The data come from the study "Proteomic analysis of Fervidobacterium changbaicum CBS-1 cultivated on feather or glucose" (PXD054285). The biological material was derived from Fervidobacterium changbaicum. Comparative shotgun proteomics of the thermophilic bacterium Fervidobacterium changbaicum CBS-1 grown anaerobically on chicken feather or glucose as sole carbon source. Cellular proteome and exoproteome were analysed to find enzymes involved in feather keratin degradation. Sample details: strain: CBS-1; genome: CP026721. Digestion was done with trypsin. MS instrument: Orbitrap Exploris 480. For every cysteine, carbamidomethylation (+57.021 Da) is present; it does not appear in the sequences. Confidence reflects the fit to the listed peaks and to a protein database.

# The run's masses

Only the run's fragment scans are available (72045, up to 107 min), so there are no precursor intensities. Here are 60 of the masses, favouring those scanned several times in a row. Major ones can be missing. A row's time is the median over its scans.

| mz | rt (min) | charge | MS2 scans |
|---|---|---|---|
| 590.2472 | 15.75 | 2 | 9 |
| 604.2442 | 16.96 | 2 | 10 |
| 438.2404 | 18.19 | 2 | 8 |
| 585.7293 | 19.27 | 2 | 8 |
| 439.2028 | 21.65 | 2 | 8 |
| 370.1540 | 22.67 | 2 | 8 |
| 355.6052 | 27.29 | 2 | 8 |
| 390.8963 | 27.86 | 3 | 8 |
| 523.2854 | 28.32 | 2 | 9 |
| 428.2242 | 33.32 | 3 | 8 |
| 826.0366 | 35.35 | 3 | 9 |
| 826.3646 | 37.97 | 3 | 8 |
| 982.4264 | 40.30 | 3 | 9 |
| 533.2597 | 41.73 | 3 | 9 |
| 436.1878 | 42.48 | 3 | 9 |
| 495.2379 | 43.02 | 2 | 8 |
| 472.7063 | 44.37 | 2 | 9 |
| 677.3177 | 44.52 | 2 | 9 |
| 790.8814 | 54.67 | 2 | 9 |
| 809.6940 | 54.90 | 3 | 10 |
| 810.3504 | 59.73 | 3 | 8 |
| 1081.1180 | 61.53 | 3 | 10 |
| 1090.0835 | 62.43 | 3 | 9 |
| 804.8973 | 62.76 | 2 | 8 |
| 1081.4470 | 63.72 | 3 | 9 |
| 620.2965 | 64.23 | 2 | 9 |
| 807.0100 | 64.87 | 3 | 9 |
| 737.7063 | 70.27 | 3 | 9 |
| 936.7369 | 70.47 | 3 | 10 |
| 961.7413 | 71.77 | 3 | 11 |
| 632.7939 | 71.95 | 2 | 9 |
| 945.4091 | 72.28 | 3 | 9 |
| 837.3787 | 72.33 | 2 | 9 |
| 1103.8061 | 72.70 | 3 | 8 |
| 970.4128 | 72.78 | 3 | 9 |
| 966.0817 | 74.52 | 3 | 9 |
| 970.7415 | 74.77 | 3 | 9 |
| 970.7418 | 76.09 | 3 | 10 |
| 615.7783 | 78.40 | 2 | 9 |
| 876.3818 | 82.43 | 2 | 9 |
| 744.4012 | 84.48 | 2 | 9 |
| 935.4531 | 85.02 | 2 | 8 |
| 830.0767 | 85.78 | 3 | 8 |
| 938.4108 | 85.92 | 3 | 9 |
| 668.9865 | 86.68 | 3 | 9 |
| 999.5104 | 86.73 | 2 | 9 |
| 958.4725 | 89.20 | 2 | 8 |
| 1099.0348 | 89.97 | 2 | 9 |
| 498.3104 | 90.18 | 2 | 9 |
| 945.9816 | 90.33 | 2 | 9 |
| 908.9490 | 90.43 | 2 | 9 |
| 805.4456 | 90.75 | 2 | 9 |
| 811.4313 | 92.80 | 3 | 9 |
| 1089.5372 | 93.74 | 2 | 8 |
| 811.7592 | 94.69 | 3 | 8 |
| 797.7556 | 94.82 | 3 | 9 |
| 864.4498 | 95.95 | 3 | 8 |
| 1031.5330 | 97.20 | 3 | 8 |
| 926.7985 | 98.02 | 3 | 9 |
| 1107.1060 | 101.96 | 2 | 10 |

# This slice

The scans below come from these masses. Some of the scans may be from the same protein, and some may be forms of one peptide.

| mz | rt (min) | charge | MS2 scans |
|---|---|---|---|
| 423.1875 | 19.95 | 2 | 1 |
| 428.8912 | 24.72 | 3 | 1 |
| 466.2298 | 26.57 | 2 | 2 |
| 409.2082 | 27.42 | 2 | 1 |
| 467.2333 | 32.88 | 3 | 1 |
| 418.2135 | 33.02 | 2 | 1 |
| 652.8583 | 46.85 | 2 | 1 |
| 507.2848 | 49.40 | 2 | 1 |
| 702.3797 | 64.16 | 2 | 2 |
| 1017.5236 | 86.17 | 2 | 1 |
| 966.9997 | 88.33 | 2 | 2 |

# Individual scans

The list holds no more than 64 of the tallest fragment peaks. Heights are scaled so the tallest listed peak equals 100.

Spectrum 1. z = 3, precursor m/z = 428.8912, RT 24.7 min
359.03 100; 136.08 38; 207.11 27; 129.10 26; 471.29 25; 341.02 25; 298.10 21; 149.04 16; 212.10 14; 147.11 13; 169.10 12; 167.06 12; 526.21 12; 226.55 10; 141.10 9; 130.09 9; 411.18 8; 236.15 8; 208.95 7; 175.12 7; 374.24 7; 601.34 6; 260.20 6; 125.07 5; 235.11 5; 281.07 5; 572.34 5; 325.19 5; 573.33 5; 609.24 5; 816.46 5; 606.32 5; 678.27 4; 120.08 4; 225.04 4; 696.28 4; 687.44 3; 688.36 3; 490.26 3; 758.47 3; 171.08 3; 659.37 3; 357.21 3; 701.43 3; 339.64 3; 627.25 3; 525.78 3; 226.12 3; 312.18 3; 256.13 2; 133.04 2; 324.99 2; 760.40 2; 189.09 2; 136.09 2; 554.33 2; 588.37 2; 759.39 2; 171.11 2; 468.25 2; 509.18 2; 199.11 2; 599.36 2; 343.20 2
Peak labels:
147.11 → y1 +K
573.33 → y5
701.43 → y6 +K
816.46 → y7 +D
490.26 → y8^2 +Y
525.78 → y9^2 +A
235.11 → b2 +AY
129.10 → y1-18
130.09 → y1-17
207.11 → a2
357.21 → int. DKL
136.08 → imm(Y)
Peptide call: AYAYDKLQANK [0.90]
Protein: Ig-like domain (Group 3) (CBS1_04245, A0ABX5QRR5)

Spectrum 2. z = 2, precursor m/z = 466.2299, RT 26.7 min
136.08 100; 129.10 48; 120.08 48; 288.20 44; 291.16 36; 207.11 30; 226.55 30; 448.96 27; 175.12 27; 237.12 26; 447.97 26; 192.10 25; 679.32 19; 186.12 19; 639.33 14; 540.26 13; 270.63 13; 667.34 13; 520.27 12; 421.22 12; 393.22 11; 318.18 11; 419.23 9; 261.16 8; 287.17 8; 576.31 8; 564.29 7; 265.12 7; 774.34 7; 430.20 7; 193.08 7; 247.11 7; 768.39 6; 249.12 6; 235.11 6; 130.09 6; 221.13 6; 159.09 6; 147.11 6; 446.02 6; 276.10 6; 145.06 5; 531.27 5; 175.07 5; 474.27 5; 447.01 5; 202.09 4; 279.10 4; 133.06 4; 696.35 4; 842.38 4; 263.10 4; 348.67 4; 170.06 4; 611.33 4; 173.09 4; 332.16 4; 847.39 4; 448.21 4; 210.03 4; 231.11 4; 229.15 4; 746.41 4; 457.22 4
Peak labels:
133.06 → y1 +N
261.16 → y2 +K
318.18 → y3 +G
419.23 → y4 +T
520.27 → y5 +T
667.34 → y6 +F
768.39 → y7 +T
265.12 → b2 +YT
247.11 → b2-18
237.12 → a2
287.17 → int. TGK
120.08 → imm(F)
136.08 → imm(Y)
Peptide call: YTFTTGKN [0.98]
Protein: Ig-like domain (Group 3) (CBS1_04245, A0ABX5QRR5)

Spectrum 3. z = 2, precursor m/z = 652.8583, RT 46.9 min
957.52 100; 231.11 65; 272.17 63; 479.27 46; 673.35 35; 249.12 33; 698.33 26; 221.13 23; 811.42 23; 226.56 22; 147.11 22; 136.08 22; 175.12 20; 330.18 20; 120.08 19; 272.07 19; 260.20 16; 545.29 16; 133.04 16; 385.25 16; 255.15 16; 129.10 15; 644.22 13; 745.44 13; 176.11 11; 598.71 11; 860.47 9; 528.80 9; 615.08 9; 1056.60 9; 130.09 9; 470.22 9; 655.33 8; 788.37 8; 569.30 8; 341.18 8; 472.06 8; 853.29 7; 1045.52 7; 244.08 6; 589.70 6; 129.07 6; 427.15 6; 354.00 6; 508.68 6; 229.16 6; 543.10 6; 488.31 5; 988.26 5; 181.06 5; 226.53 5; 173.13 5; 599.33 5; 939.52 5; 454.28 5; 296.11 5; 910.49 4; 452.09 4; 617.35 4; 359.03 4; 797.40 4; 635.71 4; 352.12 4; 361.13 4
Peak labels:
147.11 → y1 +K
260.20 → y2 +I
488.31 → y4 +VE
617.35 → y5 +E
745.44 → y6 +K
860.47 → y7 +D
957.52 → y8 +P
479.27 → y8^2
1056.60 → y9 +V
528.80 → y9^2
249.12 → b2 +FT
1045.52 → b9
129.10 → y1-18
130.09 → y1-17
939.52 → y8-18
231.11 → b2-18
330.18 → b3-18
221.13 → a2
341.18 → int. PDK
569.30 → int. PDKEV
698.33 → int. PDKEVE
120.08 → imm(F)
Peptide call: FTVPDKEVEIK [0.99]
Protein: Ig-like domain (Group 3) (CBS1_04245, A0ABX5QRR5)

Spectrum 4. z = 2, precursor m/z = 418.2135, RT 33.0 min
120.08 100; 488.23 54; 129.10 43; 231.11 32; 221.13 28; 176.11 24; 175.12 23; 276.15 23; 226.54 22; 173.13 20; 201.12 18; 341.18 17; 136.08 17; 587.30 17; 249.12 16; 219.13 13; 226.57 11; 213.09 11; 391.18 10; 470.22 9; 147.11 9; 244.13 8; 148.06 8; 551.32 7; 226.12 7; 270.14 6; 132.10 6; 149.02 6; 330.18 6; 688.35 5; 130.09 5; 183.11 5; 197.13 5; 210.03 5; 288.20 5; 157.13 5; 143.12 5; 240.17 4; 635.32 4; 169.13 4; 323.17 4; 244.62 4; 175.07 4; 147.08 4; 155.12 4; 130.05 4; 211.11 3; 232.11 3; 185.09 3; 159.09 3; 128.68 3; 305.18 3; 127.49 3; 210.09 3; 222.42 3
Compared with scan 3, the neutral mass is about 469.29 Da lighter. Recurring here: scan 3's b2. Shifted by that mass, divided by the ion's charge: that scan's y5 to 148.06 (y1 here), y6 to 276.15 (y2 here), y7 to 391.18 (y3 here), y8 to 488.23 (y4 here), y8^2 to 244.62 (y4^2 here).
Peak labels:
148.06 → y1 +E
276.15 → y2 +K
391.18 → y3 +D
488.23 → y4 +P
244.62 → y4^2
587.30 → y5 +V
249.12 → b2 +FT
130.05 → y1-18
470.22 → y4-18
231.11 → b2-18
330.18 → b3-18
221.13 → a2
169.13 → int. VP-28
173.13 → int. TV-28
183.11 → int. TV-18
185.09 → int. PD-28
197.13 → int. VP
201.12 → int. TV
213.09 → int. PD
244.13 → int. DK
341.18 → int. PDK
120.08 → imm(F)
Peptide call: FTVPDKE [0.99]
Protein: Ig-like domain (Group 3) (CBS1_04245, A0ABX5QRR5)

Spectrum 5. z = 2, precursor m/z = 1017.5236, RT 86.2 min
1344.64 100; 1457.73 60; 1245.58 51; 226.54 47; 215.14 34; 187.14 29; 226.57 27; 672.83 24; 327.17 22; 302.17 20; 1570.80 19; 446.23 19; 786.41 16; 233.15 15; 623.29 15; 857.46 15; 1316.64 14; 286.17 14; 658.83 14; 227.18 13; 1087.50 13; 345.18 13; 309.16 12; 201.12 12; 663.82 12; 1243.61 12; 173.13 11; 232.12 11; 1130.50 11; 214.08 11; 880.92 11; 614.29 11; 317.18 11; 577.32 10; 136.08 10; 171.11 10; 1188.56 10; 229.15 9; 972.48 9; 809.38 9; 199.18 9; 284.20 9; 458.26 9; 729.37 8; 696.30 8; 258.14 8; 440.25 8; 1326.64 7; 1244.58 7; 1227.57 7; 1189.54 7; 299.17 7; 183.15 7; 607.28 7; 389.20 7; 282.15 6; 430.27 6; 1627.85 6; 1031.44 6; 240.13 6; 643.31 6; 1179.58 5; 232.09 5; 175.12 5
Peak labels:
233.15 → y2 +LT
577.32 → y6
215.14 → b2 +TI
286.17 → b3 +A
786.41 → b7
857.46 → b8 +A
972.48 → b9 +D
1087.50 → b10 +D
1188.56 → b11 +T
1245.58 → b12 +G
623.29 → b12^2
1344.64 → b13 +V
672.83 → b13^2
1457.73 → b14 +L
729.37 → b14^2
1570.80 → b15 +L
1627.85 → b16 +G
302.17 → y3-18
389.20 → y4-18
446.23 → y5-18
1227.57 → b12-18
614.29 → b12-18^2
1326.64 → b13-18
663.82 → b13-18^2
187.14 → a2
1316.64 → a13
171.11 → int. LG
173.13 → int. SI-28
199.18 → int. LL-28
201.12 → int. SI
214.08 → int. GSS-18
227.18 → int. LL
232.09 → int. GSS
240.13 → int. TGV-18
258.14 → int. TGV
284.20 → int. LLG
345.18 → int. LGSS
136.08 → imm(Y)
Peptide call: TIAYSIHADDTGVLLGSSLT [0.99]
Protein: Ig-like domain (Group 3) (CBS1_04245, A0ABX5QRR5)

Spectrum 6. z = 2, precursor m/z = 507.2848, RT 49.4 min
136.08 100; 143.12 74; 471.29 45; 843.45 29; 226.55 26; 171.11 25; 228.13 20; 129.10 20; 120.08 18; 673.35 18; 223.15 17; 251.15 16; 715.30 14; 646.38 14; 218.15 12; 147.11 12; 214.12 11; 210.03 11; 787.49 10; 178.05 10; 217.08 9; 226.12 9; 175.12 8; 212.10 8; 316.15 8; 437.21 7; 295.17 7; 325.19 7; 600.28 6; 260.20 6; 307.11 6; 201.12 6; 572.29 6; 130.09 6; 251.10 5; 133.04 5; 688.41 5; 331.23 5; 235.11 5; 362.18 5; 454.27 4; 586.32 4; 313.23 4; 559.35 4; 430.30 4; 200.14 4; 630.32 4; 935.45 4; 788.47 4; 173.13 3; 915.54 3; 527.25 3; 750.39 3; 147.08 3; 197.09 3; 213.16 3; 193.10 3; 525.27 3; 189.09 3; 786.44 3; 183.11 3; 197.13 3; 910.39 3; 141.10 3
Peak labels:
147.11 → y1 +K
260.20 → y2 +L
471.29 → y4 +PN
586.32 → y5 +D
673.35 → y6 +S
786.44 → y7 +L
843.45 → y8 +G
171.11 → b2 +GL
228.13 → b3 +G
129.10 → y1-18
130.09 → y1-17
454.27 → y4-17
525.27 → b6-18
143.12 → a2
200.14 → a3
316.15 → int. LSD
325.19 → int. PNL
Peptide call: GLGLSDPNLK [0.99]
Protein: Ig-like domain (Group 3) (CBS1_04245, A0ABX5QRR5)

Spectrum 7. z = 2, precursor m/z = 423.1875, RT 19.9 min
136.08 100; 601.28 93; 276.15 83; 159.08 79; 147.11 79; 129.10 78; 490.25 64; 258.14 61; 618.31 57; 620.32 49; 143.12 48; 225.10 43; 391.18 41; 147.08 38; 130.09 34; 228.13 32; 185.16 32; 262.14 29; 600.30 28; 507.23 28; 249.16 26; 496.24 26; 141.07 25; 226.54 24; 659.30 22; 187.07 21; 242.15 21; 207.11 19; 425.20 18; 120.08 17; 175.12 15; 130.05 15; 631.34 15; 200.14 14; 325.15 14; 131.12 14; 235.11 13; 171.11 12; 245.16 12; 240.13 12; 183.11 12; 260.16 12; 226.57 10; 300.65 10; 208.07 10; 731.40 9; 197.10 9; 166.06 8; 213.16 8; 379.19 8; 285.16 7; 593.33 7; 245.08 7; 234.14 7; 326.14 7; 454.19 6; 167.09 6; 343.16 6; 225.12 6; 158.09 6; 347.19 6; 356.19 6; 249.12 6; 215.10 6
Peak labels:
147.11 → y1 +K
262.14 → y2 +D
425.20 → y3 +Y
496.24 → y4 +A
659.30 → y5 +Y
187.07 → b2 +DA
129.10 → y1-18
130.09 → y1-17
159.08 → a2
136.08 → imm(Y)
Peptide call: DAYAYDK [0.98]
Protein: Ig-like domain (Group 3) (CBS1_04245, A0ABX5QRR5)

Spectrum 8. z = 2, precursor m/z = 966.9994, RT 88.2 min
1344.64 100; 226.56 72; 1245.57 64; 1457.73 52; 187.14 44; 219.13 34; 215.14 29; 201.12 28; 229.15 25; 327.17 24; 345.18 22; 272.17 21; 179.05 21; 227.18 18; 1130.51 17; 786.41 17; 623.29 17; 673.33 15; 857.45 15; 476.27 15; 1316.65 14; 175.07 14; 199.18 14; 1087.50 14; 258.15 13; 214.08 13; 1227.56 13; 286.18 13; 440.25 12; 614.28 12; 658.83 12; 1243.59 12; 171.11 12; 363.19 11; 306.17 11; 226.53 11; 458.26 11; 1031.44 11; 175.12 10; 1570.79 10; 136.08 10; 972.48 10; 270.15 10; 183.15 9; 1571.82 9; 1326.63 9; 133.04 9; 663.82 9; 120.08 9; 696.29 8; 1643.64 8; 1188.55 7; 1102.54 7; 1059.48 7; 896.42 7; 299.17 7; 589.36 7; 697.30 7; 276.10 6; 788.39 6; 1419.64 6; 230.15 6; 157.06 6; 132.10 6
Relative to scan 5, this peptide measures about 101.05 Da lighter. Shared peaks include scan 5's b9, b10, b11, b12, b12^2, b13, b14 and b15. Moved by the same mass: that scan's y2 to 132.10 (y1 here), y6 to 476.27 (y5 here).
Peak labels:
132.10 → y1 +L
219.13 → y2 +S
306.17 → y3 +S
363.19 → y4 +G
476.27 → y5 +L
589.36 → y6 +L
215.14 → b2 +TI
286.18 → b3 +A
786.41 → b7
857.45 → b8 +A
972.48 → b9 +D
1087.50 → b10 +D
1188.55 → b11 +T
1245.57 → b12 +G
623.29 → b12^2
1344.64 → b13 +V
1457.73 → b14 +L
1570.79 → b15 +L
201.12 → y2-18
345.18 → y4-18
458.26 → y5-18
1227.56 → b12-18
614.28 → b12-18^2
1326.63 → b13-18
663.82 → b13-18^2
187.14 → a2
1316.65 → a13
157.06 → int. SS-18
171.11 → int. LG
175.07 → int. SS
199.18 → int. LL-28
227.18 → int. LL
258.15 → int. TGV
136.08 → imm(Y)
Peptide call: TIAYSIHADDTGVLLGSSL [0.98]
Protein: Ig-like domain (Group 3) (CBS1_04245, A0ABX5QRR5)

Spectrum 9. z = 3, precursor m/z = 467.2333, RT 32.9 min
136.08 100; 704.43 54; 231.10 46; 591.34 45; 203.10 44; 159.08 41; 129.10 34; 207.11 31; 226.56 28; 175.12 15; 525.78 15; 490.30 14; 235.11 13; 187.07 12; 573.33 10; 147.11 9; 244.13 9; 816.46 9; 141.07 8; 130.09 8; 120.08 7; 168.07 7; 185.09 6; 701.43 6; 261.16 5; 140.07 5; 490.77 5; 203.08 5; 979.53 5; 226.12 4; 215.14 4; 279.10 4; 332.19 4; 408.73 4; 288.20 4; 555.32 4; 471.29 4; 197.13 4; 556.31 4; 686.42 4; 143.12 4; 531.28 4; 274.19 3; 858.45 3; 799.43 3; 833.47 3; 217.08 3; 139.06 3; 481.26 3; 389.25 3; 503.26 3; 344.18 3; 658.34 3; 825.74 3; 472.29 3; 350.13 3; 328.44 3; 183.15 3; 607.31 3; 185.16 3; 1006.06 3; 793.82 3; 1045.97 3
Against scan 1, the neutral mass is about 115.03 Da heavier. The peaks in common include that scan's y1, y5, y6, y7 and y9^2. Moved by the same mass: that scan's b2 to 350.13 (b3 here).
Peak labels:
147.11 → y1 +K
261.16 → y2 +N
332.19 → y3 +A
573.33 → y5 +LQ
701.43 → y6 +K
816.46 → y7 +D
408.73 → y7^2
979.53 → y8 +Y
525.78 → y9^2 +A
607.31 → y10^2 +Y
187.07 → b2 +DA
350.13 → b3 +Y
129.10 → y1-18
130.09 → y1-17
244.13 → y2-17
556.31 → y5-17
799.43 → y7-17
481.26 → y8-18^2
159.08 → a2
136.08 → imm(Y)
Peptide call: DAYAYDKLQANK [0.99]
Protein: Ig-like domain (Group 3) (CBS1_04245, A0ABX5QRR5)

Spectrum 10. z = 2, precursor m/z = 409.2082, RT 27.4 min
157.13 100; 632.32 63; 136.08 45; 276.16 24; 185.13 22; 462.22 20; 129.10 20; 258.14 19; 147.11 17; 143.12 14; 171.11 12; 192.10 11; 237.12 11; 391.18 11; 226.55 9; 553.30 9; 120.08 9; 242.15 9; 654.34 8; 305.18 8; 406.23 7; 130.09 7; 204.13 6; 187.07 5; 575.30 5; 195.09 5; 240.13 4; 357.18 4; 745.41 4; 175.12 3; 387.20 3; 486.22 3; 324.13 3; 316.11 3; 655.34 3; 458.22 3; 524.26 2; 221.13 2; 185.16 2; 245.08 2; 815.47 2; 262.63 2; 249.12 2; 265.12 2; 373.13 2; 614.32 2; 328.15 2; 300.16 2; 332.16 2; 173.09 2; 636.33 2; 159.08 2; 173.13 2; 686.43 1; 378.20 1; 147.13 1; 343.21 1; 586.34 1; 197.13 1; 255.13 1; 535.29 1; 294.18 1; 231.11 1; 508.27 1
Relative to scan 2, this peptide measures about 114.04 Da lighter. Recurring here: that scan's b2. Moved by the same mass: that scan's y2 to 147.11 (y1 here), y3 to 204.13 (y2 here), y4 to 305.18 (y3 here), y5 to 406.23 (y4 here), y6 to 553.30 (y5 here).
Peak labels:
147.11 → y1 +K
204.13 → y2 +G
305.18 → y3 +T
406.23 → y4 +T
553.30 → y5 +F
654.34 → y6 +T
265.12 → b2 +YT
129.10 → y1-18
130.09 → y1-17
535.29 → y5-18
636.33 → y6-18
237.12 → a2
120.08 → imm(F)
136.08 → imm(Y)
Peptide call: YTFTTGK [0.95]
Protein: Ig-like domain (Group 3) (CBS1_04245, A0ABX5QRR5)

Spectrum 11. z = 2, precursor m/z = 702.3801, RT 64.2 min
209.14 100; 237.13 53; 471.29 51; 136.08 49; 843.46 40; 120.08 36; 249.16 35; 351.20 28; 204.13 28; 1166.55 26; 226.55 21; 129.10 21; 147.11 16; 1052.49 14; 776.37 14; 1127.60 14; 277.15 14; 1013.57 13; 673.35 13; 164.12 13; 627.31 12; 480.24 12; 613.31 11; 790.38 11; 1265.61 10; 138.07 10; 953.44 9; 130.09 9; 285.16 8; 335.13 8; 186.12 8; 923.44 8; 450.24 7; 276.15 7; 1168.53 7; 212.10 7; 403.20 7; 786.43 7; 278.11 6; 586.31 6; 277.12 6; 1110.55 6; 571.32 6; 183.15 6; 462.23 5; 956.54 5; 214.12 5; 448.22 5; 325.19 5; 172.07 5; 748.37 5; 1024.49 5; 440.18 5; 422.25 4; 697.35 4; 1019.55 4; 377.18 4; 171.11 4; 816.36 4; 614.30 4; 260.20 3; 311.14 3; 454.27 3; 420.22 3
Compared with scan 6, this peptide measures about 390.19 Da heavier. The peaks in common include scan 6's y1, y2, y4, y5, y6, y7 and y8.
Peak labels:
147.11 → y1 +K
260.20 → y2 +L
471.29 → y4 +PN
586.31 → y5 +D
673.35 → y6 +S
786.43 → y7 +L
843.46 → y8 +G
956.54 → y9 +L
1013.57 → y10 +G
1127.60 → y11 +N
277.15 → b2 +IY
448.22 → b4 +NG
129.10 → y1-18
130.09 → y1-17
454.27 → y4-17
249.16 → a2
420.22 → a4
285.16 → int. NGL
325.19 → int. PNL
335.13 → int. YNG
136.08 → imm(Y)
Peptide call: IYNGLGLSDPNLK [0.99]
Protein: Ig-like domain (Group 3) (CBS1_04245, A0ABX5QRR5)

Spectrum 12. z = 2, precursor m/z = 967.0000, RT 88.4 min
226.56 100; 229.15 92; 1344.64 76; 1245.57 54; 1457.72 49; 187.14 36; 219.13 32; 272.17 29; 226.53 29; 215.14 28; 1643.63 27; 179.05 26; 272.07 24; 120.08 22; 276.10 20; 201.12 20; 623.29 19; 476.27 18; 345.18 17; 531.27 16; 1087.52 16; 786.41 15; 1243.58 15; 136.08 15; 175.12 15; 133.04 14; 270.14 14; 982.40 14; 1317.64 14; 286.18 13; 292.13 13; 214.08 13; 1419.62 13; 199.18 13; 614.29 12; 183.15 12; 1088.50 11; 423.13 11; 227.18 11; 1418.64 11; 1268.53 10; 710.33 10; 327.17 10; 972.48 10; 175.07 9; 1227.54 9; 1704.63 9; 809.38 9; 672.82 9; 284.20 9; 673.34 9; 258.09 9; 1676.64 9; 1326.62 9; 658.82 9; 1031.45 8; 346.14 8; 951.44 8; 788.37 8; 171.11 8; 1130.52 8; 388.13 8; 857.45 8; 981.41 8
Same precursor as scan 8 and at about the same time. The peaks in common include scan 8's b9, b10, b12, b12^2, b13, b14, y2 and y5.
Peak labels:
219.13 → y2 +SL
476.27 → y5 +LGS
215.14 → b2 +TI
286.18 → b3 +A
786.41 → b7
857.45 → b8 +A
972.48 → b9 +D
1087.52 → b10 +D
1245.57 → b12 +TG
623.29 → b12^2
1344.64 → b13 +V
672.82 → b13^2
1457.72 → b14 +L
201.12 → y2-18
345.18 → y4-18
614.29 → b12-18^2
1326.62 → b13-18
187.14 → a2
284.20 → int. LLG
136.08 → imm(Y)
Peptide call: TIAYSIHADDTGVLLGSSL [0.99]
Protein: Ig-like domain (Group 3) (CBS1_04245, A0ABX5QRR5)

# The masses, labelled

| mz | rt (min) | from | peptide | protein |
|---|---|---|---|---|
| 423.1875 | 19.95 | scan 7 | DAYAYDK | Ig-like domain (Group 3) (A0ABX5QRR5) |
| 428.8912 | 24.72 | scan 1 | AYAYDKLQANK | Ig-like domain (Group 3) (A0ABX5QRR5) |
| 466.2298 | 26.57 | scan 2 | YTFTTGKN | Ig-like domain (Group 3) (A0ABX5QRR5) |
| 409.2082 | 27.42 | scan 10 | YTFTTGK | Ig-like domain (Group 3) (A0ABX5QRR5) |
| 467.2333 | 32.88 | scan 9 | DAYAYDKLQANK | Ig-like domain (Group 3) (A0ABX5QRR5) |
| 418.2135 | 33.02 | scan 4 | FTVPDKE | Ig-like domain (Group 3) (A0ABX5QRR5) |
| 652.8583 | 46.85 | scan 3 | FTVPDKEVEIK | Ig-like domain (Group 3) (A0ABX5QRR5) |
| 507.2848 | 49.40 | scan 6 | GLGLSDPNLK | Ig-like domain (Group 3) (A0ABX5QRR5) |
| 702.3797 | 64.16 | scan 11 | IYNGLGLSDPNLK | Ig-like domain (Group 3) (A0ABX5QRR5) |
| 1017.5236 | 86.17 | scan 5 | TIAYSIHADDTGVLLGSSLT | Ig-like domain (Group 3) (A0ABX5QRR5) |
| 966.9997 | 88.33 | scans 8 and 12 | TIAYSIHADDTGVLLGSSL | Ig-like domain (Group 3) (A0ABX5QRR5) |

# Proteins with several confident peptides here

- Scans 1, 2, 3, 4, 5, 6, 7, 8, 9, 10, 11 and 12: 11 peptides of Ig-like domain (Group 3) (CBS1_04245, A0ABX5QRR5). These scans cover residues 550-560, 583-594, 608-620, 623-642 and 649-656 of its 656 residues.